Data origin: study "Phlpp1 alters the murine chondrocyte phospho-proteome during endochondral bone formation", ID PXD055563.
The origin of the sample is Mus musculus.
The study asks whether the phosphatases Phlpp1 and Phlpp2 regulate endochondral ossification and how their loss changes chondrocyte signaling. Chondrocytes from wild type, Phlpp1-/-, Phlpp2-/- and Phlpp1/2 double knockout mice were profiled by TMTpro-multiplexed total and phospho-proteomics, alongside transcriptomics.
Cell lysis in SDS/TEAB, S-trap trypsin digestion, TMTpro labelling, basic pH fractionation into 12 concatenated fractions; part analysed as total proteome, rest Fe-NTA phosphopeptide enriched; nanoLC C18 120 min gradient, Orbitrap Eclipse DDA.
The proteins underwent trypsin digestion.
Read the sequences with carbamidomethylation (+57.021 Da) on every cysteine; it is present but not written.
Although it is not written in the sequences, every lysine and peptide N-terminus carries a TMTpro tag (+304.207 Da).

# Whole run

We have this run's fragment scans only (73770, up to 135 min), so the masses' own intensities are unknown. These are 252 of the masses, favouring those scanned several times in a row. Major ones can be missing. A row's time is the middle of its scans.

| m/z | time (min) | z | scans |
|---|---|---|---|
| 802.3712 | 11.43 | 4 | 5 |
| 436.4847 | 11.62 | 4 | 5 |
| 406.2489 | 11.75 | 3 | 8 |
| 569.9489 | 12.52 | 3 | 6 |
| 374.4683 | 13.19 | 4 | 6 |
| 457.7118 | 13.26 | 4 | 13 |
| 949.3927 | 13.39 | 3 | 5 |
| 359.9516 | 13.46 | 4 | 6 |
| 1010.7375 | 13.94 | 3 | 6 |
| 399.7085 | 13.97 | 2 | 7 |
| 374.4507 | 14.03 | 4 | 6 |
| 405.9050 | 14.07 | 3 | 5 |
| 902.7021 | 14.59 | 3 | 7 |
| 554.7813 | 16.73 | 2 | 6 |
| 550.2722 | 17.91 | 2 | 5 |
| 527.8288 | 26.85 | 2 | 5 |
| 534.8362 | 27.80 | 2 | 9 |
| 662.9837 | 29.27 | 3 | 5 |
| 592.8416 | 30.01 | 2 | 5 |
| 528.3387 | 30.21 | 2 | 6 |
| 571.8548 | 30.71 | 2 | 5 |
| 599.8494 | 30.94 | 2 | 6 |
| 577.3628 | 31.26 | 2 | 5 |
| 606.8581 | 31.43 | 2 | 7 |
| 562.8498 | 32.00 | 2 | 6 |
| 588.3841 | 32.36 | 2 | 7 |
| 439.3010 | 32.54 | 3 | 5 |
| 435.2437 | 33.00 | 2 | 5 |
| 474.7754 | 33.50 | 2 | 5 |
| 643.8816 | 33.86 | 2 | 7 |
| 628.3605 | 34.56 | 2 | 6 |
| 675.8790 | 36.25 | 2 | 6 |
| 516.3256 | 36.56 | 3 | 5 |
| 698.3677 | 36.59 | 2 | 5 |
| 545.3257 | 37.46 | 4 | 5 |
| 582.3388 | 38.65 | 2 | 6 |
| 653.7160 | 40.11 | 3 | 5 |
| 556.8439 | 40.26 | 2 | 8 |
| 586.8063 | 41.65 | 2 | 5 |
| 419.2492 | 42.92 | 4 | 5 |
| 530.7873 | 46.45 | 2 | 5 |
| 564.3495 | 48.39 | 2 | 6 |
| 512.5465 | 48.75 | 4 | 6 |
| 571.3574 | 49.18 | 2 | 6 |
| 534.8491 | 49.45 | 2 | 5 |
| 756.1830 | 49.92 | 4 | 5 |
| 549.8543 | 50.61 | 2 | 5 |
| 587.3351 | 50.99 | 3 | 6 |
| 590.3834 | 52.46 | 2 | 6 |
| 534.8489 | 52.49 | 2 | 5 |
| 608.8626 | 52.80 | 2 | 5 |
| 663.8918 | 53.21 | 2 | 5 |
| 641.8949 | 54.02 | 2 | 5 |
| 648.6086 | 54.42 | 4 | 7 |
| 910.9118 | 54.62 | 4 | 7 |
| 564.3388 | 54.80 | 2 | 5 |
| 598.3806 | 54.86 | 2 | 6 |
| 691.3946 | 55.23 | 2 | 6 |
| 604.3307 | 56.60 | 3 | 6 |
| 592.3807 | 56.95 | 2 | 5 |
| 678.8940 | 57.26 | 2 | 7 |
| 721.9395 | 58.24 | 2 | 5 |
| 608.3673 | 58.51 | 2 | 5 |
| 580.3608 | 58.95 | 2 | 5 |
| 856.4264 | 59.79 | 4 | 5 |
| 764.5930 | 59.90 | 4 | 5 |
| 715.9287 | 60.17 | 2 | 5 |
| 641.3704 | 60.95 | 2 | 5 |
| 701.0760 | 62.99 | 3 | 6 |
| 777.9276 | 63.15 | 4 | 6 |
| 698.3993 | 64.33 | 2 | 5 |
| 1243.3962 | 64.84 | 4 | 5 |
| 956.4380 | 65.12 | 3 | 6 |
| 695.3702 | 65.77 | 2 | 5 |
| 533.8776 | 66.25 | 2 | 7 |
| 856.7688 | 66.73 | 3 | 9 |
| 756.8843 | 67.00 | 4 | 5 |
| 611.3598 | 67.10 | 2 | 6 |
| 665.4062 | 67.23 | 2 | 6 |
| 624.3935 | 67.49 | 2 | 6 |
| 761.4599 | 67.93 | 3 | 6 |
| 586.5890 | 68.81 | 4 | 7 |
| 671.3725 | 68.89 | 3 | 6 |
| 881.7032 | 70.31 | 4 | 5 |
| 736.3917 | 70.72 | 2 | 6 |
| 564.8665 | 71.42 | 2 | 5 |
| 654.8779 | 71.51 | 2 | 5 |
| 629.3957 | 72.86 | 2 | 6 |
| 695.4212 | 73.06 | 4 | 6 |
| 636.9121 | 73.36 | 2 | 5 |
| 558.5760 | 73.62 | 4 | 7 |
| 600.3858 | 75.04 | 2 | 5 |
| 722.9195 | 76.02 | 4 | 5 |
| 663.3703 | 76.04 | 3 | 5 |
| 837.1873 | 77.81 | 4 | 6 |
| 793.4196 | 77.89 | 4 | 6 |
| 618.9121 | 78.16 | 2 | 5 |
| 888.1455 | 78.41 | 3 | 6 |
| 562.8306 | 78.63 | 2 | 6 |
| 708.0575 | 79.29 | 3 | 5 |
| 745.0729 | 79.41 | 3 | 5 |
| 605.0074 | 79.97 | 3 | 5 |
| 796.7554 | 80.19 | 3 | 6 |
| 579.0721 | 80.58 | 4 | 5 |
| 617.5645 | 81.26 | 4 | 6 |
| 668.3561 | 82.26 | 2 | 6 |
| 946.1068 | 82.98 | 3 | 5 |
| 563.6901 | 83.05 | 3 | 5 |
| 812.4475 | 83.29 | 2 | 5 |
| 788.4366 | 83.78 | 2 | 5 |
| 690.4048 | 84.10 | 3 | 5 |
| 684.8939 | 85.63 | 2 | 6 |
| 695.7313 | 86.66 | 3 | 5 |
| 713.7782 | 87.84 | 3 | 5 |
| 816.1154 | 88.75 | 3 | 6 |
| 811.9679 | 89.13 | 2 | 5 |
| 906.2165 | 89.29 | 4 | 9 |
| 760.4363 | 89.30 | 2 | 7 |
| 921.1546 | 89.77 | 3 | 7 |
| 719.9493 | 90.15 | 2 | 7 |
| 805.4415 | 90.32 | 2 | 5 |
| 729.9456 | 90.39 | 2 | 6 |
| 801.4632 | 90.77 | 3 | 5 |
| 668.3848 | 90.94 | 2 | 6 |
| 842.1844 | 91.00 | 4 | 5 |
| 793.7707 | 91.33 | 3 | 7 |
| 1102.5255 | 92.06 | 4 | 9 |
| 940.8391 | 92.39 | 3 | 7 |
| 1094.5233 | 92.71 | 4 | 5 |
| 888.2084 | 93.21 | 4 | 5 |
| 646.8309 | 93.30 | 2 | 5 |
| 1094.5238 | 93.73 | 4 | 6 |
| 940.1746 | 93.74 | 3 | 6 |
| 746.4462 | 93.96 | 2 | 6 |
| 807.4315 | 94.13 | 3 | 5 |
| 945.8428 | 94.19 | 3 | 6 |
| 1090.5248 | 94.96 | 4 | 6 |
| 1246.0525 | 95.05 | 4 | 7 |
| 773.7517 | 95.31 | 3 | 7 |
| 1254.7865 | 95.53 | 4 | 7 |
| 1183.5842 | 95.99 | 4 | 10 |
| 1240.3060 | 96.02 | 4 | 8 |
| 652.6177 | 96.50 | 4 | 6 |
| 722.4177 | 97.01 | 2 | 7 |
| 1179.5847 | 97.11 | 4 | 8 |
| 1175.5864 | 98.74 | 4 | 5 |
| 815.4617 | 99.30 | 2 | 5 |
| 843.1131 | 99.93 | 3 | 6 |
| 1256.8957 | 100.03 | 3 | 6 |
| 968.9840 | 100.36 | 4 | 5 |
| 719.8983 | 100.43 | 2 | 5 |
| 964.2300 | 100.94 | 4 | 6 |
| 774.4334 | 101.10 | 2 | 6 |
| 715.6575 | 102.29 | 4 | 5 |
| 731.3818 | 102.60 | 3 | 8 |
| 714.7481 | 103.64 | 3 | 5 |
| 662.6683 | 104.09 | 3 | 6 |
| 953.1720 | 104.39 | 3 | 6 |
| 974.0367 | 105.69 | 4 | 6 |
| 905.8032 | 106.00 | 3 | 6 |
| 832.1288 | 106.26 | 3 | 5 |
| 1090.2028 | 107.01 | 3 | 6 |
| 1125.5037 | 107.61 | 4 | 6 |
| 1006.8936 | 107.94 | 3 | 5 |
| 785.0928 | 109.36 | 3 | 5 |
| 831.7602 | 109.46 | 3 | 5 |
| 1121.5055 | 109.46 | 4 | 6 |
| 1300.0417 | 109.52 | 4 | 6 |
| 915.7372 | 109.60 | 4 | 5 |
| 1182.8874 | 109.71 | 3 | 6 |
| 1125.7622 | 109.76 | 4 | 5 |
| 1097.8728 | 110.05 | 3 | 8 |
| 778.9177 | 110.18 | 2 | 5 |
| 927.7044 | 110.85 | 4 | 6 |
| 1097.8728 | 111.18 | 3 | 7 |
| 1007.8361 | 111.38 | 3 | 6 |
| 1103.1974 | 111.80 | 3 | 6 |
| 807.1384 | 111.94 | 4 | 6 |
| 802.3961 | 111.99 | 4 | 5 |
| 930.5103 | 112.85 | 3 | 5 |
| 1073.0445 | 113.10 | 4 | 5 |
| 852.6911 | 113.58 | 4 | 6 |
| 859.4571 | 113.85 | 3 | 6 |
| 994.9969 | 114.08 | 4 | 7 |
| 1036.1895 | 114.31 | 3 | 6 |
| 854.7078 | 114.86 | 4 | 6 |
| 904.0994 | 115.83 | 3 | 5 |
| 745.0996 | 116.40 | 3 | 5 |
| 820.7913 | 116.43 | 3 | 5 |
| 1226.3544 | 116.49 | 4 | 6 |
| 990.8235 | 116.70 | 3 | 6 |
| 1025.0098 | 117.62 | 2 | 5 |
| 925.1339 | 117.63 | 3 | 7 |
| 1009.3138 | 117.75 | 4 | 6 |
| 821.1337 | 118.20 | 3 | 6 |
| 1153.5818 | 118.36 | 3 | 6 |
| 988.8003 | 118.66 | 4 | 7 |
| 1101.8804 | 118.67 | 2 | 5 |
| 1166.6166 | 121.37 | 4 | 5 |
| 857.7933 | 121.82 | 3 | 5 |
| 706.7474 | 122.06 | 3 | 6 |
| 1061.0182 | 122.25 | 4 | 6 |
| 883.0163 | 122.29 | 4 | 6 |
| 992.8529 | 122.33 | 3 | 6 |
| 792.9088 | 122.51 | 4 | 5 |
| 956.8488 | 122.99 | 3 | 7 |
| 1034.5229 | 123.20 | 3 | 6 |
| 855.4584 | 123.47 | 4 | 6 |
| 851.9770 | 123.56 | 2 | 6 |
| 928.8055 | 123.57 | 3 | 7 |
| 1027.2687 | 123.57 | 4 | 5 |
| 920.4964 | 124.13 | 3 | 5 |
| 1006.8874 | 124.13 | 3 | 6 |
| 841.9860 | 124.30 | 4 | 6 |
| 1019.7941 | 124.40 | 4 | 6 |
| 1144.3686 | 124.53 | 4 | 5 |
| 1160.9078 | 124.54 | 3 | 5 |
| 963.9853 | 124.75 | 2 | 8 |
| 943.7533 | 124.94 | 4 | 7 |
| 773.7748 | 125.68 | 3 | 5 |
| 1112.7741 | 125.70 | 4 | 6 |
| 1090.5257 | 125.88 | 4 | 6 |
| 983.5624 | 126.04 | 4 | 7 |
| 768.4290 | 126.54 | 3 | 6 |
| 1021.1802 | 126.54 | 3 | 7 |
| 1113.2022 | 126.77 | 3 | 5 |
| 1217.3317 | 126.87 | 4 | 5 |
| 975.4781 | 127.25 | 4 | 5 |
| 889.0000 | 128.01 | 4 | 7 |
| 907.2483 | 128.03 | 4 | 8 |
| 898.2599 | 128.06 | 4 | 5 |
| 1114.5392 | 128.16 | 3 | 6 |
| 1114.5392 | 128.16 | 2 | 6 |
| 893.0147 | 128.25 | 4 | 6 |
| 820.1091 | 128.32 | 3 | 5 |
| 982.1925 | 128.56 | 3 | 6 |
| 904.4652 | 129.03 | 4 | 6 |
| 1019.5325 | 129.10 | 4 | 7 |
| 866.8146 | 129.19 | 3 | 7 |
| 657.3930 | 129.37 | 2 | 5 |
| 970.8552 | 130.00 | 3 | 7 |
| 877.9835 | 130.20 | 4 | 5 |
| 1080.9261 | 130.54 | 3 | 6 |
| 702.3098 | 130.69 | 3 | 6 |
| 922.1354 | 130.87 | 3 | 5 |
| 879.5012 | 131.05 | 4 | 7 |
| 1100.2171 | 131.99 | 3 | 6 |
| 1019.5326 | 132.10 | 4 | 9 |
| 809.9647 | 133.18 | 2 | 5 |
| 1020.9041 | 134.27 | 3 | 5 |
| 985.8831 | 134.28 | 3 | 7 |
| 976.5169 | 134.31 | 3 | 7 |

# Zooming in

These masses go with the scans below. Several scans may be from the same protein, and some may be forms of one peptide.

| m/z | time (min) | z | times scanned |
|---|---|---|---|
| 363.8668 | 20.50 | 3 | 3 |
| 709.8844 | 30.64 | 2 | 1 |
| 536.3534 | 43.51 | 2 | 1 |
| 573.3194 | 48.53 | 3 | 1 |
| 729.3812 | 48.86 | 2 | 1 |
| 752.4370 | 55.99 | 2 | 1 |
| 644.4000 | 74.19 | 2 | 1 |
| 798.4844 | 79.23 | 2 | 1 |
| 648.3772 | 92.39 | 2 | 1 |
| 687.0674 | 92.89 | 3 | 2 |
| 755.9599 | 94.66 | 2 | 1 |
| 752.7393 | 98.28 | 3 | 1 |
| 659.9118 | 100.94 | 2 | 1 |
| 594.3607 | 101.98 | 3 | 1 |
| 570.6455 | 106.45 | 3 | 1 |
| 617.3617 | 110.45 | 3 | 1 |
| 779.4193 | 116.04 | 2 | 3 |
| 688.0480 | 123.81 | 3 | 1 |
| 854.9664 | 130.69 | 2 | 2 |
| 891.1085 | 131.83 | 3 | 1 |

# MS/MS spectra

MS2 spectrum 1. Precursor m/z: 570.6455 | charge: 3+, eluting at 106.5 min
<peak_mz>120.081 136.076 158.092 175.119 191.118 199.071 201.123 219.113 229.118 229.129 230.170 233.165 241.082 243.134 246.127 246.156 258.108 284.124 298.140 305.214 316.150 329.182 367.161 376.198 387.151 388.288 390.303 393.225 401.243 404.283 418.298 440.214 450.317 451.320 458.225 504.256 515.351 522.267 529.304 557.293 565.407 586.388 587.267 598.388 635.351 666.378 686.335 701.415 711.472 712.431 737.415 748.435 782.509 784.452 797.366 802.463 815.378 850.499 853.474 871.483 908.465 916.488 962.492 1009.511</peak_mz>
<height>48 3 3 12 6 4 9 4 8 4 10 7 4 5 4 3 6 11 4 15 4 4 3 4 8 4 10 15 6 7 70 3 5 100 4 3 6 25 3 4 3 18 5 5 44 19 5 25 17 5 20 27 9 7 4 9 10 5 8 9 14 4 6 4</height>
Annotated peaks: y1 +R = 175.119, y2 +A = 246.156, y3 +F = 393.225, y4 +E = 522.267, y5 +L = 635.351, y6 +L = 748.435, y7 +C = 908.465, y8 +T = 1009.511, b1 +L = 418.298, b2 +P = 515.351, b3 +A = 586.388, b4 +D = 701.415, b5 +T = 802.463, b6 +C = 962.492, y1-NH3 = 158.092, y2-NH3 = 229.129, y3-NH3 = 376.198, y4-H2O = 504.256, b5-H2O = 784.452, a1 = 390.303, int FA-CO = 191.118, int FA = 219.113, int LE = 243.134, int PAD = 284.124, Imm-F = 120.081, tag ion = 305.214
Suggested sequence: LPADTCLLEFAR
Posterior probability: 0.99

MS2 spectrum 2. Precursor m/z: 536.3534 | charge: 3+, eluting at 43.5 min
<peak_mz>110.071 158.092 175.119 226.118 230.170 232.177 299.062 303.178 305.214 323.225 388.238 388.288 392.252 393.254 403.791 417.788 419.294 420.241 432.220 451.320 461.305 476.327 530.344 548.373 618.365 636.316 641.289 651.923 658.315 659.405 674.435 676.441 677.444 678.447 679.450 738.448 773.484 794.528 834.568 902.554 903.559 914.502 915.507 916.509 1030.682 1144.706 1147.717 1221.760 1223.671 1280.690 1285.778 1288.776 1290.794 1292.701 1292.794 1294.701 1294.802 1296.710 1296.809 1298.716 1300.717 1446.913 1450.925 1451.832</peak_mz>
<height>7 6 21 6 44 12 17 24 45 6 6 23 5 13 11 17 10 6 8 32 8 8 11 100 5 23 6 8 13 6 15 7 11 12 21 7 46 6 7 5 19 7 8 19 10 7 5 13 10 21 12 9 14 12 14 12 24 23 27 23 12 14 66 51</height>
Annotated peaks: y1 +K = 451.320, y2 +P = 548.373, y5 +PAG = 773.484, b2 +KP = 834.568, b2++ = 417.788, b5++ +PAG = 530.344, y4-NH3 = 659.405, int PAG = 226.118, tag ion = 305.214
Suggested sequence: KPPAGPK
Posterior probability: 0.85

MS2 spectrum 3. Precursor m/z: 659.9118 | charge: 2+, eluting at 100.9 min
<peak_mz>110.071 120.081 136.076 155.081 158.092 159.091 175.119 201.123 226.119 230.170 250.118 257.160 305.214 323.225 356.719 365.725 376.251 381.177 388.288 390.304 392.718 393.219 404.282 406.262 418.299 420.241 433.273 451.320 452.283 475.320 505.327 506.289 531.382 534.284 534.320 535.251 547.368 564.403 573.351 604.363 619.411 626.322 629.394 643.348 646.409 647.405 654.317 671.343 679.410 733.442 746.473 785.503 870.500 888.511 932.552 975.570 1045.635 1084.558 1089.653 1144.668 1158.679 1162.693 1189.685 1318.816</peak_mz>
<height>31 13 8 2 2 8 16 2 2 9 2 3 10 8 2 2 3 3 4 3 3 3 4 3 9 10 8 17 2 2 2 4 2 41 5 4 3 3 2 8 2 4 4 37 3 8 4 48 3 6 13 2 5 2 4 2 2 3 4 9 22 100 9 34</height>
Annotated peaks: y1 +R = 175.119, y4 +WLV = 573.351, y6 +LV = 785.503, b1 +T = 406.262, b2 +Q = 534.320, b3 +L = 647.405, b4 +V = 746.473, b5 +W = 932.552, b6 +L = 1045.635, y1-NH3 = 158.092, y2-NH3 = 257.160, b3-H2O = 629.394, a3 = 619.411, precursor = 1318.816, Imm-W = 159.091, tag ion = 305.214
Suggested sequence: TQLVWLVR
Posterior probability: 0.90

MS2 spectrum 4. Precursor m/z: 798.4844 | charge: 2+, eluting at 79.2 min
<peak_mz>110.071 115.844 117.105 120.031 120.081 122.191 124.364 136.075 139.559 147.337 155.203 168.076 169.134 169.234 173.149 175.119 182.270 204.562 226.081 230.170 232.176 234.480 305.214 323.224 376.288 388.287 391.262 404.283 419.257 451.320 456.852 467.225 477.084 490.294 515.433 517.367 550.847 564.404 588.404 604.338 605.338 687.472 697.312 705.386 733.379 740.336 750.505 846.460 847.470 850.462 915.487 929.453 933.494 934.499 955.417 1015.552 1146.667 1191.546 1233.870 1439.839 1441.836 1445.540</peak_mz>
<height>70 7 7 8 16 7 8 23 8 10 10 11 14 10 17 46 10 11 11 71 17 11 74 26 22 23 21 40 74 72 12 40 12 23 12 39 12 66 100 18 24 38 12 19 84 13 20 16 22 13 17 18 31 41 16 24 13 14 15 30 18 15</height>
Annotated peaks: y1 +K = 451.320, y2 +L = 564.404, y4 +SV = 750.505, b1 +N = 419.257, b2 +A = 490.294, b3 +N = 604.338, b4 +E = 733.379, b5 +L = 846.460, b6 +S = 933.494, b6-H2O = 915.487, a1 = 391.262, a4 = 705.386, tag ion = 305.214
Suggested sequence: NANELSVLK
Posterior probability: 0.99

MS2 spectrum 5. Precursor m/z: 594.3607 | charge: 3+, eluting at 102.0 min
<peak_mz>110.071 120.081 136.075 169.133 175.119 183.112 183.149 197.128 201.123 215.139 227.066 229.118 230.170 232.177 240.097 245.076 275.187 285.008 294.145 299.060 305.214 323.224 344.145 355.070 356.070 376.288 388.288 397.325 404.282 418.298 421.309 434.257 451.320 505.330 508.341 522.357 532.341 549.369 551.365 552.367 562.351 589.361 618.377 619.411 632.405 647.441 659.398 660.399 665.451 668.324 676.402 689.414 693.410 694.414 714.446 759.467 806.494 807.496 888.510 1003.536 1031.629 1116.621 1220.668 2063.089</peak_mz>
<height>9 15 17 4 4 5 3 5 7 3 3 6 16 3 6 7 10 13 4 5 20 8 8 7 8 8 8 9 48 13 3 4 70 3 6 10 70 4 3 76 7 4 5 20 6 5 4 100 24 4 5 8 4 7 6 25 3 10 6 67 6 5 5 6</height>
Annotated peaks: y1 +K = 451.320, y2 +T = 552.367, y3 +L = 665.451, b1 +V = 404.282, b2 +Q = 532.341, b3 +Q = 660.399, b4 +V = 759.467, b5 +E = 888.510, b6 +D = 1003.536, b7 +L = 1116.621, y3-H2O = 647.441, a1 = 376.288, a3 = 632.405, int LT-H2O = 197.128, int VE-CO = 201.123, int LT = 215.139, int ED-H2O = 227.066, int VE = 229.118, int ED = 245.076, int VED = 344.145, tag ion = 305.214
Suggested sequence: VQQVEDLLTK
Posterior probability: 0.99

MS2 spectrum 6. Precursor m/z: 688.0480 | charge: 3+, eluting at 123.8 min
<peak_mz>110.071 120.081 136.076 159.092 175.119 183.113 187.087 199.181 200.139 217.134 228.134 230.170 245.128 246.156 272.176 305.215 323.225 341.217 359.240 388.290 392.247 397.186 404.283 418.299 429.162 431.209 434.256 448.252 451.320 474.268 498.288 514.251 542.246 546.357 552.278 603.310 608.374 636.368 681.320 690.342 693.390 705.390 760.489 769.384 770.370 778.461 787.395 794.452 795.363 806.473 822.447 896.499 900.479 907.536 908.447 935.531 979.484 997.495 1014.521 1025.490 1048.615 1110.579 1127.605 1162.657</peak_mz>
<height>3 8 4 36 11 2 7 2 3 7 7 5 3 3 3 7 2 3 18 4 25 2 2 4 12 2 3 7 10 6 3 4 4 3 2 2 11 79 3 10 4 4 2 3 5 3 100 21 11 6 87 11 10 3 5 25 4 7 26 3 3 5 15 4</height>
Annotated peaks: y1 +R = 175.119, y2 +A = 246.156, y3 +I = 359.240, y4 +D = 474.268, y5 +E = 603.310, y6 +S = 690.342, y7 +P = 787.395, y8 +I = 900.479, y9 +N = 1014.521, y10 +L = 1127.605, b1 +S = 392.247, b3 +PF = 636.368, b4 +W = 822.447, b5 +I = 935.531, b6 +L = 1048.615, b7 +N = 1162.657, y7-H2O = 769.384, y7-NH3 = 770.370, y9-NH3 = 997.495, y10-NH3 = 1110.579, a3 = 608.374, a4 = 794.452, a5 = 907.536, int LN-CO = 200.139, int PF-CO = 217.134, int LN = 228.134, int PF = 245.128, int ILN = 341.217, int PSED = 429.162, int PFW = 431.209, int PSEDI = 542.246, Imm-F = 120.081, Imm-W = 159.092, tag ion = 305.215
Suggested sequence: SPFWILNIPSEDIAR
Posterior probability: 0.99

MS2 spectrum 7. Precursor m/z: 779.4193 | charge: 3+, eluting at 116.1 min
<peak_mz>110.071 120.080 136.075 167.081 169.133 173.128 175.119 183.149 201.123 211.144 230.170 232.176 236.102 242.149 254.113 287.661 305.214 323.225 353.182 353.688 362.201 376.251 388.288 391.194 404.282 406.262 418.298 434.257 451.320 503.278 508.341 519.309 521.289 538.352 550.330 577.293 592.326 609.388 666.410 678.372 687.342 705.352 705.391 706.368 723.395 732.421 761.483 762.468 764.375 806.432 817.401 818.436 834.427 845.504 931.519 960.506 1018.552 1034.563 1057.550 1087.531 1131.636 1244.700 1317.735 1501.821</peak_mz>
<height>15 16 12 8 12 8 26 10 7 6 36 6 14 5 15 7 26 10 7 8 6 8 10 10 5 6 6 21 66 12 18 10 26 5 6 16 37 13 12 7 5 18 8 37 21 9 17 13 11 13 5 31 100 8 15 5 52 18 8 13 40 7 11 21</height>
Annotated peaks: y1 +R = 175.119, y3 +SE = 391.194, y5 +SV = 577.293, y6 +Q = 705.352, y6++ = 353.182, y7 +L = 818.436, y8 +L = 931.519, y9 +S = 1018.552, y10 +L = 1131.636, y12 +SV = 1317.735, y14 +PS = 1501.821, b1 +E = 434.257, b2 +S = 521.289, b3 +A = 592.326, b4 +N = 706.368, b5 +Q = 834.427, y6-H2O = 687.342, y15-H2O++ = 806.432, b2-H2O = 503.278, b5-NH3 = 817.401, b8-H2O = 1087.531, a1 = 406.262, a4 = 678.372, int LS-CO = 173.128, int LS = 201.123, int LQ = 242.149, tag ion = 305.214
Suggested sequence: ESANQPSSVLSLLQSVSER as its M+1 isotope
Posterior probability: 0.99

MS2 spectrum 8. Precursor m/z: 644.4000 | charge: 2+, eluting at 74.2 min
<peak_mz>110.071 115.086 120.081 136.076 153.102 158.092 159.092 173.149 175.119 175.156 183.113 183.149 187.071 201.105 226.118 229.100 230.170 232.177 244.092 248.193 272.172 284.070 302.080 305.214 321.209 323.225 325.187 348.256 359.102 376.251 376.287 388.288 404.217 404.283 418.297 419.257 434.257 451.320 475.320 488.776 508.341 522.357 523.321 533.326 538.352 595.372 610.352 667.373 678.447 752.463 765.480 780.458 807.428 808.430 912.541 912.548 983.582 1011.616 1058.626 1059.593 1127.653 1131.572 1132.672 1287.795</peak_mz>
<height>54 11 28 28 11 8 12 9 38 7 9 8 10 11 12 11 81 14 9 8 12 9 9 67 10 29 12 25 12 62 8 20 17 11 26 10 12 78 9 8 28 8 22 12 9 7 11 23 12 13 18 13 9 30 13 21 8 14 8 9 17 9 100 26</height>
Annotated peaks: y1 +K = 451.320, y2 +G = 508.341, y4 +GL = 678.447, y5 +S = 765.480, y6 +F = 912.548, b1 +A = 376.251, b2 +F = 523.321, b3 +S = 610.352, b4 +G = 667.373, b5 +L = 780.458, a1 = 348.256, a5 = 752.463, precursor = 1287.795, Imm-F = 120.081, tag ion = 305.214
Suggested sequence: AFSGLGK
Posterior probability: 0.99

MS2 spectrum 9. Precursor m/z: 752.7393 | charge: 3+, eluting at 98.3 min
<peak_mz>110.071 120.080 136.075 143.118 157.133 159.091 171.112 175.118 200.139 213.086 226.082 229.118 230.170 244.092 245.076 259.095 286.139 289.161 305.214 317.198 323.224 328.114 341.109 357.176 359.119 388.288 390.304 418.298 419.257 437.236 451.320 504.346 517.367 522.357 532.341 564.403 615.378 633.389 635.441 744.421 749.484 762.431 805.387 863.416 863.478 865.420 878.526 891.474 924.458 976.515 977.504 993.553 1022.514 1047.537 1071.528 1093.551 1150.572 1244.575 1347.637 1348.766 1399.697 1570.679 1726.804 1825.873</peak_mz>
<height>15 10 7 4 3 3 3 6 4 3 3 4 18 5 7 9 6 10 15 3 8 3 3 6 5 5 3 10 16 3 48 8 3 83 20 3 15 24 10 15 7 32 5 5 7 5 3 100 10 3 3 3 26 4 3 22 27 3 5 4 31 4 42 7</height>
Annotated peaks: y1 +K = 451.320, y2 +A = 522.357, y3 +I = 635.441, y4 +N = 749.484, y5 +E = 878.526, y6 +D = 993.553, b1 +N = 419.257, b2 +L = 532.341, b3 +T = 633.389, b4 +E = 762.431, b5 +E = 891.474, b6 +M = 1022.514, b7 +A = 1093.551, b8 +G = 1150.572, b3-H2O = 615.378, b4-H2O = 744.421, a2 = 504.346, a5 = 863.478, int GL-CO = 143.118, int GL = 171.112, int EN-H2O = 226.082, int LD = 229.118, int EN = 244.092, int DE = 245.076, int GLD = 286.139, int DEN-H2O = 341.109, int ENI = 357.176, int DEN = 359.119, tag ion = 305.214
Suggested sequence: NLTEEMAGLDENIAK
Posterior probability: 0.99

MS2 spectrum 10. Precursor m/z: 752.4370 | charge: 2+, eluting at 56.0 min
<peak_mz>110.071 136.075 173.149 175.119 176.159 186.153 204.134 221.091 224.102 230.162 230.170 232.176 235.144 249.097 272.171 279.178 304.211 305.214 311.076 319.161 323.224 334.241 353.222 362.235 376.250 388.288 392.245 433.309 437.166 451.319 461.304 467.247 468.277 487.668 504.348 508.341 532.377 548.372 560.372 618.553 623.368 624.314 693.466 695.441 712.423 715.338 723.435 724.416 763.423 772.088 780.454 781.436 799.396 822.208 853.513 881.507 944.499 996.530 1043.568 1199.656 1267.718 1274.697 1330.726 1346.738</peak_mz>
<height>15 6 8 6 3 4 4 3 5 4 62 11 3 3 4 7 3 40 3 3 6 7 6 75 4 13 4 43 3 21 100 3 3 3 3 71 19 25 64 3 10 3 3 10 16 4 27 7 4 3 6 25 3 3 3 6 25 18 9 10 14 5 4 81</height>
Annotated peaks: y1 +K = 451.319, y2 +G = 508.341, y3 +D = 623.368, y4 +T = 724.416, y5 +G = 781.436, y6 +Y = 944.499, y7 +V = 1043.568, b1 +G = 362.235, b2 +V = 461.304, b3 +V = 560.372, b4 +Y = 723.435, b5 +G = 780.454, b6 +T = 881.507, b7 +D = 996.530, y5-H2O = 763.423, a1 = 334.241, a2 = 433.309, a3 = 532.377, a4 = 695.441, a6 = 853.513, int YG = 221.091, int YGTD = 437.166, Imm-Y = 136.075, tag ion = 305.214
Suggested sequence: GVVYGTDGK
Posterior probability: 0.99

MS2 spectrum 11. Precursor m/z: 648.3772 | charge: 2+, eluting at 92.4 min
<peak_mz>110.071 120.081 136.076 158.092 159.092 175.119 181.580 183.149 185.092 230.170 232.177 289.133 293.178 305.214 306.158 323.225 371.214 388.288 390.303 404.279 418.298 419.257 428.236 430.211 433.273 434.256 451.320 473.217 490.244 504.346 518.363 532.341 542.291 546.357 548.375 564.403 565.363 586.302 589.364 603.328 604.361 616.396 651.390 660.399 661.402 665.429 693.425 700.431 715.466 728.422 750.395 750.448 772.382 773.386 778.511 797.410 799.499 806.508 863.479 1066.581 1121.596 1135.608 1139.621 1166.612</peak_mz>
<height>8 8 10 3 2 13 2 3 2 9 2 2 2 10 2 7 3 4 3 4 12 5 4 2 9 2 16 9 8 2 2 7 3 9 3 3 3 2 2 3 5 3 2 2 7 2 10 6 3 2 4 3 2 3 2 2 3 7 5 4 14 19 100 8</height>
Annotated peaks: y1 +R = 175.119, y2 +M = 306.158, y4 +PS = 490.244, y5 +L = 603.328, y6 +F = 750.395, y7 +L = 863.479, b1 +Q = 433.273, b2 +L = 546.357, b3 +F = 693.425, b4 +L = 806.508, y1-NH3 = 158.092, y2-NH3 = 289.133, y4-NH3 = 473.217, y5-NH3 = 586.302, a2 = 518.363, a3 = 665.429, a4 = 778.511, Imm-F = 120.081, tag ion = 305.214
Suggested sequence: QLFLPSMR
Posterior probability: 0.99

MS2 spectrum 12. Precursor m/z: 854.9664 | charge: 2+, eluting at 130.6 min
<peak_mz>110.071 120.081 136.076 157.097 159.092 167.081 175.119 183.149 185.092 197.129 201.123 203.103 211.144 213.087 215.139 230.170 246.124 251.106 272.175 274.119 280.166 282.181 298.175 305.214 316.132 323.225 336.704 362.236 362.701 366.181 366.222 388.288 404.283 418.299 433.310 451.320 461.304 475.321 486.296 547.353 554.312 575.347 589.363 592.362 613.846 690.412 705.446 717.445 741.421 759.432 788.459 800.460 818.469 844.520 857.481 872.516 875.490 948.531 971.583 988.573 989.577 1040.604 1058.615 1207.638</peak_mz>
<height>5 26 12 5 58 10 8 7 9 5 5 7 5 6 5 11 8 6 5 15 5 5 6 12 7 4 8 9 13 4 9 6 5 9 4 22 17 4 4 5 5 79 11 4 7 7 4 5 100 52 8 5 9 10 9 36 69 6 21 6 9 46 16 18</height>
Annotated peaks: y2 +TM = 251.106, b1 +G = 362.236, b2 +V = 461.304, b3 +N = 575.347, b5 +PS = 759.432, b6 +L = 872.516, b7 +V = 971.583, b8 +S = 1058.615, b5-H2O = 741.421, b8-H2O = 1040.604, a2 = 433.310, a3 = 547.353, a6 = 844.520, int PS-CO = 157.097, int PS-H2O = 167.081, int PS = 185.092, int LT-H2O = 197.129, int SL = 201.123, int TT = 203.103, int LT = 215.139, int SW-CO = 246.124, int SW = 274.119, int PSL-H2O = 280.166, int PSL = 298.175, Imm-W = 159.092, tag ion = 305.214
Suggested sequence: GVNPSLVSWLTTM
Posterior probability: 0.99

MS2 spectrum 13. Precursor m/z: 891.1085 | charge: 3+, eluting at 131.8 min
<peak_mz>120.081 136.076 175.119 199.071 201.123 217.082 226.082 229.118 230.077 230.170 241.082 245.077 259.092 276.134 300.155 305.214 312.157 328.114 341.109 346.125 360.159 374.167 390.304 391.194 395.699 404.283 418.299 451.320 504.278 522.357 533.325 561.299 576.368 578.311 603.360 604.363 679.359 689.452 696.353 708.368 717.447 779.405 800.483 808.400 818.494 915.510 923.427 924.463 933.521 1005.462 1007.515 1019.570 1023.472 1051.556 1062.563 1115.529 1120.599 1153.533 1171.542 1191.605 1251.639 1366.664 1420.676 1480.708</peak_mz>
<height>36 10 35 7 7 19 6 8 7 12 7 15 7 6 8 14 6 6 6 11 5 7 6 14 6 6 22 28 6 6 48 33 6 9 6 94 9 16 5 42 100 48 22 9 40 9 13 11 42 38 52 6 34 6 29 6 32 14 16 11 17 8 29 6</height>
Annotated peaks: y1 +R = 175.119, y3 +TD = 391.194, y4 +L = 504.278, y5 +G = 561.299, y6 +F = 708.368, y7 +A = 779.405, y9 +DL = 1007.515, y10 +L = 1120.599, y11 +M = 1251.639, y12 +D = 1366.664, y13 +N = 1480.708, b1 +L = 418.299, b2 +D = 533.325, b3 +A = 604.363, b4 +I = 717.447, b5 +T = 818.494, b6 +D = 933.521, b7 +E = 1062.563, b8 +E = 1191.605, b10 +ND = 1420.676, y3-NH3 = 374.167, b5-H2O = 800.483, b6-H2O = 915.510, a1 = 390.304, a3 = 576.368, a4 = 689.452, int TD-H2O = 199.071, int LD-CO = 201.123, int TD = 217.082, int LD = 229.118, int ND = 230.077, int EE-H2O = 241.082, int DE = 245.077, int EE = 259.092, int AFG = 276.134, int DAI = 300.155, int TDE-H2O = 328.114, int TDE = 346.125, int DML = 360.159, Imm-F = 120.081, tag ion = 305.214
Suggested sequence: LDAITDEENDMLDLAFGLTDR
Posterior probability: 0.99

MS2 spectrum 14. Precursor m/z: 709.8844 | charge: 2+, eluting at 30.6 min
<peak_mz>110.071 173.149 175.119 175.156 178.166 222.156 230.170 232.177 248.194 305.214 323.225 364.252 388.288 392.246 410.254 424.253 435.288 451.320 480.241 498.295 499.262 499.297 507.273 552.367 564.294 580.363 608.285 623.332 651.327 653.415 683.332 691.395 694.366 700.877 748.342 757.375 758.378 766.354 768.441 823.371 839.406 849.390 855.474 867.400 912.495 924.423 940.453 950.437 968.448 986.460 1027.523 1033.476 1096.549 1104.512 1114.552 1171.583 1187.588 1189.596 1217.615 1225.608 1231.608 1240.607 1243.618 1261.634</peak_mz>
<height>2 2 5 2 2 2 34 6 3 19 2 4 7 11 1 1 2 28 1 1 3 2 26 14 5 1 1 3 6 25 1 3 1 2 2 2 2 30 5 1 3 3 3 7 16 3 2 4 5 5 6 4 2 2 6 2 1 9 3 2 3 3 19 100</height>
Annotated peaks: y1 +K = 451.320, y2 +T = 552.367, y3 +T = 653.415, y4 +D = 768.441, y5 +S = 855.474, y6 +G = 912.495, y7 +D = 1027.523, b1 +S = 392.246, b2 +D = 507.273, b3 +G = 564.294, b4 +S = 651.327, b5 +D = 766.354, b6 +T = 867.400, b7 +T = 968.448, b5-H2O = 748.342, b6-H2O = 849.390, b7-H2O = 950.437, a1 = 364.252, a4 = 623.332, a6 = 839.406, a7 = 940.453, precursor-H2O++ = 700.877, tag ion = 305.214
Suggested sequence: SDGSDTTK
Posterior probability: 0.99

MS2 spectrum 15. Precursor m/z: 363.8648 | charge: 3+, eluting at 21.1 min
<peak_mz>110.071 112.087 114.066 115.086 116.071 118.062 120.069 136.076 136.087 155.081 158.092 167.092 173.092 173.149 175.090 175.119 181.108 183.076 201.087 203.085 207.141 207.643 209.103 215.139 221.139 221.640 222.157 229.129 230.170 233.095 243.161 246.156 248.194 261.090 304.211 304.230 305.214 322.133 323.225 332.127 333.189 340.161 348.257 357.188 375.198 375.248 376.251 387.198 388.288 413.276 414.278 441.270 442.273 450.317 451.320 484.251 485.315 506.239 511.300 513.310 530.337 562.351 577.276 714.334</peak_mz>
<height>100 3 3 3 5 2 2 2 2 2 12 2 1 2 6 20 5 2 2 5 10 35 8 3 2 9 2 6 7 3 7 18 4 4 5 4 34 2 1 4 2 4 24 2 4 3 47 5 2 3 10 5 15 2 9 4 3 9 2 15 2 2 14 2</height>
Annotated peaks: y1 +R = 175.119, y2 +A = 246.156, y3 +E = 375.198, y4 +M = 506.239, y5 +A = 577.276, y6 +H = 714.334, b1 +A = 376.251, b2 +H = 513.310, y1-NH3 = 158.092, y2-NH3 = 229.129, y3-H2O = 357.188, a1 = 348.257, a2 = 485.315, int EA-CO = 173.092, int AM-CO = 175.090, int HA-CO = 181.108, int EA-H2O = 183.076, int EA = 201.087, int AM = 203.085, int HA = 209.103, int ME-CO = 233.095, int ME = 261.090, int AME = 332.127, Imm-H = 110.071, Imm-R-NH3 = 112.087, tag ion = 305.214
Suggested sequence: AHAMEAR
Posterior probability: 0.95

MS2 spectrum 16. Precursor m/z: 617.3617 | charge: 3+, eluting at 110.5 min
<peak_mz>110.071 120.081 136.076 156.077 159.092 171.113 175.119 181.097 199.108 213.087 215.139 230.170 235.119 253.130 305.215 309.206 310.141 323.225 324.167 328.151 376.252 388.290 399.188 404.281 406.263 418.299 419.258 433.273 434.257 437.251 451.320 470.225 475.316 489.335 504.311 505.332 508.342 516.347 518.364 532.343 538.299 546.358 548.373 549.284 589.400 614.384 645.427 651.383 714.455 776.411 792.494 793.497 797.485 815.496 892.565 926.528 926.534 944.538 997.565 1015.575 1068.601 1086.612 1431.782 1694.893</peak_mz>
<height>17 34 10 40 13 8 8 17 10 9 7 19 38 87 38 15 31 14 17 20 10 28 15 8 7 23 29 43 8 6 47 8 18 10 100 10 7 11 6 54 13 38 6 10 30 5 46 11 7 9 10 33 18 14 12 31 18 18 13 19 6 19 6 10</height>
Annotated peaks: y1 +H = 156.077, y2 +P = 253.130, y3 +A = 324.167, y4 +L = 437.251, y5 +T = 538.299, y6 +L = 651.383, b1 +Q = 433.273, b2 +A = 504.311, b5 +LPT = 815.496, b6 +E = 944.538, b7 +A = 1015.575, b8 +A = 1086.612, y2-H2O = 235.119, b5-H2O = 797.485, b6-H2O = 926.528, b7-H2O = 997.565, b8-H2O = 1068.601, a3 = 589.400, int PTE-H2O = 310.141, int PTE = 328.151, int PTEA = 399.188, int PTEAA = 470.225, Imm-H = 110.071, tag ion = 305.215
Suggested sequence: QALPTEAAILTLAPH
Posterior probability: 0.99

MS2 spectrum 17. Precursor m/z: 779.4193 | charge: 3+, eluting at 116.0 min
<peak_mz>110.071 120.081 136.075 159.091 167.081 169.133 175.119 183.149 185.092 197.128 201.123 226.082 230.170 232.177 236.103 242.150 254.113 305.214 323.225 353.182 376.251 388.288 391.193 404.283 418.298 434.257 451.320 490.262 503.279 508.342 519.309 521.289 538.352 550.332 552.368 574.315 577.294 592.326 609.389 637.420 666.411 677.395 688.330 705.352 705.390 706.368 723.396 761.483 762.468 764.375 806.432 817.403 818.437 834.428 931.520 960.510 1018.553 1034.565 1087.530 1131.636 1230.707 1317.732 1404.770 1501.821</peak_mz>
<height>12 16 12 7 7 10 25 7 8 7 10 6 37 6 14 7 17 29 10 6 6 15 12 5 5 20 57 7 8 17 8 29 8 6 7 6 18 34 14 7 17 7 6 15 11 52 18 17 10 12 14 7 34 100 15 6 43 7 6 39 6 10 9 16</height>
Annotated peaks: y1 +R = 175.119, y3 +SE = 391.193, y4 +V = 490.262, y5 +S = 577.294, y6 +Q = 705.352, y6++ = 353.182, y7 +L = 818.437, y8 +L = 931.520, y9 +S = 1018.553, y10 +L = 1131.636, y11 +V = 1230.707, y12 +S = 1317.732, y13 +S = 1404.770, y14 +P = 1501.821, b1 +E = 434.257, b2 +S = 521.289, b3 +A = 592.326, b4 +N = 706.368, b5 +Q = 834.428, y6-NH3 = 688.330, y15-H2O++ = 806.432, b2-H2O = 503.279, b3-H2O = 574.315, b5-NH3 = 817.403, b8-H2O = 1087.530, int PS-H2O = 167.081, int PS = 185.092, int LS = 201.123, int LQ = 242.150, tag ion = 305.214
Suggested sequence: ESANQPSSVLSLLQSVSER as its M+1 isotope
Posterior probability: 0.99

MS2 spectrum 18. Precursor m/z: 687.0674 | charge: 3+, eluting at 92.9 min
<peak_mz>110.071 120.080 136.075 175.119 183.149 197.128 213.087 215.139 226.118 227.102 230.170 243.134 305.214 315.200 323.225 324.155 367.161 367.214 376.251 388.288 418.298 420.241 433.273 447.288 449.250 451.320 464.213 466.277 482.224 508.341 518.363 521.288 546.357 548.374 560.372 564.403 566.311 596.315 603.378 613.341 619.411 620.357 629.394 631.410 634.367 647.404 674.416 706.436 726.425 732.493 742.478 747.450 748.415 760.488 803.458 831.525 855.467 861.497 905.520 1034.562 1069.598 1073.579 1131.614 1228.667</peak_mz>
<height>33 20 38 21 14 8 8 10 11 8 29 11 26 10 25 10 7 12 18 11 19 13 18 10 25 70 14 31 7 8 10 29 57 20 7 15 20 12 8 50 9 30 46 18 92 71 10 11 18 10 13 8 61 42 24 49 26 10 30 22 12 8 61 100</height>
Annotated peaks: y1 +R = 175.119, y4 +PPP = 466.277, y6 +PA = 634.367, y7 +L = 747.450, y9 +GT = 905.520, y10 +E = 1034.562, y11 +P = 1131.614, y11++ = 566.311, y12 +P = 1228.667, b1 +A = 376.251, b2 +G = 433.273, b3 +L = 546.357, b4 +T = 647.404, b5 +L = 760.488, b6 +A = 831.525, y4-NH3 = 449.250, y15-H2O++ = 748.415, b4-H2O = 629.394, b5-H2O = 742.478, a3 = 518.363, a4 = 619.411, a5 = 732.493, int LT-H2O = 197.128, int LT = 215.139, int PE = 227.102, int PPE = 324.155, int PPEGT = 482.224, tag ion = 305.214
Suggested sequence: AGLTLAPPEGTLPAPPPR
Posterior probability: 0.99

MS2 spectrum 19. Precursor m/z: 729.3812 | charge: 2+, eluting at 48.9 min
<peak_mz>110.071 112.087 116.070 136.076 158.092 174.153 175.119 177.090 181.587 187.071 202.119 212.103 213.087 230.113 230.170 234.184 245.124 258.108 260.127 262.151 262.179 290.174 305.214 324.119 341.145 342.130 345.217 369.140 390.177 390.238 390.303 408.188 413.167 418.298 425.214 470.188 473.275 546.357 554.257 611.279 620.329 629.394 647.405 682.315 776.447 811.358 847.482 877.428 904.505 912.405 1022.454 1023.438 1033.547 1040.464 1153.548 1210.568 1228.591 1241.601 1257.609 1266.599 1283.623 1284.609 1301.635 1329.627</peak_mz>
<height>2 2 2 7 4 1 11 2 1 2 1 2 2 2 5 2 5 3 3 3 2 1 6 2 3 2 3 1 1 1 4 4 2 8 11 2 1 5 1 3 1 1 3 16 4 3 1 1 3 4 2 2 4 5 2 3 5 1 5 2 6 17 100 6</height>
Annotated peaks: y1 +R = 175.119, y2 +S = 262.151, y3 +Y = 425.214, y4 +E = 554.257, y5 +G = 611.279, y6 +A = 682.315, y7 +E = 811.358, y8 +T = 912.405, y9 +Q = 1040.464, b1 +L = 418.298, b2 +Q = 546.357, b3 +T = 647.405, b4 +E = 776.447, b5 +A = 847.482, b6 +G = 904.505, b7 +E = 1033.547, y1-NH3 = 158.092, y2-NH3 = 245.124, y3-NH3 = 408.188, y9-H2O = 1022.454, y9-NH3 = 1023.438, b3-H2O = 629.394, a1 = 390.303, int EAG = 258.108, Imm-R-NH3 = 112.087, Imm-Y = 136.076, tag ion = 305.214
Suggested sequence: LQTEAGEYSR
Posterior probability: 0.99

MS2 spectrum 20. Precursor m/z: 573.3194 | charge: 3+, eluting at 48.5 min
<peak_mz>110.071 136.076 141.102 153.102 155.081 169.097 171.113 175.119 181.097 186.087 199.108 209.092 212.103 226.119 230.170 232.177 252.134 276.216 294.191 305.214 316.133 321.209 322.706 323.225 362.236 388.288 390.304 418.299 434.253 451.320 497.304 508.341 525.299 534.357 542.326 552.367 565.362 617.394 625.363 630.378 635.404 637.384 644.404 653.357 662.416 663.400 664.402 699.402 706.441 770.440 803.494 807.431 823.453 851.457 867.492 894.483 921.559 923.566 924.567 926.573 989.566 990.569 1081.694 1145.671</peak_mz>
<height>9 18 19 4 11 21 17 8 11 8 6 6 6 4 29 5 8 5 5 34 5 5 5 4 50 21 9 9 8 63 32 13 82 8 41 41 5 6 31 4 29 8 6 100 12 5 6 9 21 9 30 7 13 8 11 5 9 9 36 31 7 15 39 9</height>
Annotated peaks: y1 +K = 451.320, y2 +T = 552.367, y3 +M(ox) = 699.402, y4 +A = 770.440, y5 +P = 867.492, y5++ = 434.253, b1 +G = 362.236, b2 +Y = 525.299, b3 +Q = 653.357, b5 +PT = 851.457, y2-H2O = 534.357, y3-CH4SO = 635.404, y4-CH4SO = 706.441, y5-CH4SO = 803.494, a2 = 497.304, a3 = 625.363, int PA-CO = 141.102, int PA = 169.097, int PT-CO = 171.113, int PT-H2O = 181.097, int PT = 199.108, int QP = 226.119, int PAM(ox) = 316.133, Imm-Y = 136.076, tag ion = 305.214
Suggested sequence: GYQPTPAM(ox)TK
Posterior probability: 0.99

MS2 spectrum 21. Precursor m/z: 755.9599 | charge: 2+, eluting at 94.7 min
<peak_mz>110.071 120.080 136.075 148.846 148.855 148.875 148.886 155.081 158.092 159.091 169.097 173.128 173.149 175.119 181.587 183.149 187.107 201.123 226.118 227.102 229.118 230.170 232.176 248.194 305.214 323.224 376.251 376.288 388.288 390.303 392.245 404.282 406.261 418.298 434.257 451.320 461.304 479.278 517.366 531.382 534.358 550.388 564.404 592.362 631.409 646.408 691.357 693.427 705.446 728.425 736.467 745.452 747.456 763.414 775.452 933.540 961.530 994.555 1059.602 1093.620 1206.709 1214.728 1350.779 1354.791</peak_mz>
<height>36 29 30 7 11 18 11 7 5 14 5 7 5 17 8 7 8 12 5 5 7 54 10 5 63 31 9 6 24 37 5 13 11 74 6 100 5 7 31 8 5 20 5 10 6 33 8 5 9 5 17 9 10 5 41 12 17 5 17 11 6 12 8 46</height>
Annotated peaks: y1 +K = 451.320, y2 +V = 550.388, y3 +W = 736.467, y5 +EE = 994.555, y6 +V = 1093.620, b1 +I = 418.298, b2 +V = 517.366, b3 +E = 646.408, b4 +E = 775.452, b5 +W = 961.530, a1 = 390.303, a4 = 747.456, a5 = 933.540, Imm-W = 159.091, tag ion = 305.214
Suggested sequence: IVEEWVK
Posterior probability: 0.99

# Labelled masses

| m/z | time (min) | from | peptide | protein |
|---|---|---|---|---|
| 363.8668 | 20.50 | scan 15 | AHAMEAR | Trrap |
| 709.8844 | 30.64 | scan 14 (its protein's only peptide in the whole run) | SDGSDTTK | Crybg3 (rests on one peptide) |
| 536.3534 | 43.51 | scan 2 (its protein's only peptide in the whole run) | KPPAGPK | Eaf1 (or a close relative) (rests on one peptide) |
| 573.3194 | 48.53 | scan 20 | GYQPTPAM(ox)TK | Eps8l2 |
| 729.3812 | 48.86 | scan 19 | LQTEAGEYSR | Myh8 |
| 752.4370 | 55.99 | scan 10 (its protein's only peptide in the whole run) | GVVYGTDGK | Casp8 (rests on one peptide) |
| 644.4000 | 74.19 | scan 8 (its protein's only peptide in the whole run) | AFSGLGK | Chadl (rests on one peptide) |
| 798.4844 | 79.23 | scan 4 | NANELSVLK | Eps8l2 |
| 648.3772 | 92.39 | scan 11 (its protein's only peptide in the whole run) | QLFLPSMR | Rabif (rests on one peptide) |
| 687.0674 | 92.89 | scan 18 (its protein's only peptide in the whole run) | AGLTLAPPEGTLPAPPPR | Tcirg1 (rests on one peptide) |
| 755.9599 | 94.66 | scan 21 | IVEEWVK | Trrap |
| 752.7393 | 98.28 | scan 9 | NLTEEMAGLDENIAK | Myh8 (or a close relative) |
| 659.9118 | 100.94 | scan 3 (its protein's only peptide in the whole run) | TQLVWLVR | Ints3 (rests on one peptide) |
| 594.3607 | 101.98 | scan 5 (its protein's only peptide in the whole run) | VQQVEDLLTK | Cdk5rap2 (rests on one peptide) |
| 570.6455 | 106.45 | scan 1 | LPADTCLLEFAR | Lpcat1 |
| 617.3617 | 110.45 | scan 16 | QALPTEAAILTLAPH | Lpcat1 |
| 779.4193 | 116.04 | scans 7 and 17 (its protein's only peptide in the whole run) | ESANQPSSVLSLLQSVSER as its M+1 isotope | Crybg3 (rests on one peptide) |
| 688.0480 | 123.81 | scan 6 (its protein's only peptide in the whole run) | SPFWILNIPSEDIAR | Trmt11 (rests on one peptide) |
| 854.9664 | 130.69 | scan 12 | GVNPSLVSWLTTM | Bag6 |
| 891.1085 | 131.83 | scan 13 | LDAITDEENDMLDLAFGLTDR | Fdx1 |

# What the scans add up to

- Scans 1 and 16: 2 peptides of Lysophosphatidylcholine acyltransferase 1 (Lpcat1, Q3TFD2). These scans cover residues 121-135 and 325-336 of its 534 residues.
- Scans 4 and 20: 2 peptides of Epidermal growth factor receptor kinase substrate 8-like protein 2 (Eps8l2, Q99K30). These scans cover residues 489-498 and 510-518 of its 729 residues.
- Scans 7, 14 and 17: 2 peptides of Beta-gamma crystallin domain containing 3 (Crybg3, A0A338P6N4). These scans cover residues 433-440 and 2098-2116 of its 2952 residues.
- Scans 9 and 19: 2 peptides of Myosin-8 (Myh8, P13542). These scans cover residues 980-994 and 1283-1292 of its 1937 residues. 1 of the peptides could also come from a close relative.
- Scans 15 and 21: 2 peptides of Transformation/transcription domain-associated protein (Trrap, A0A1D5RLL4). These scans cover residues 1912-1918 and 2370-2376 of its 3859 residues.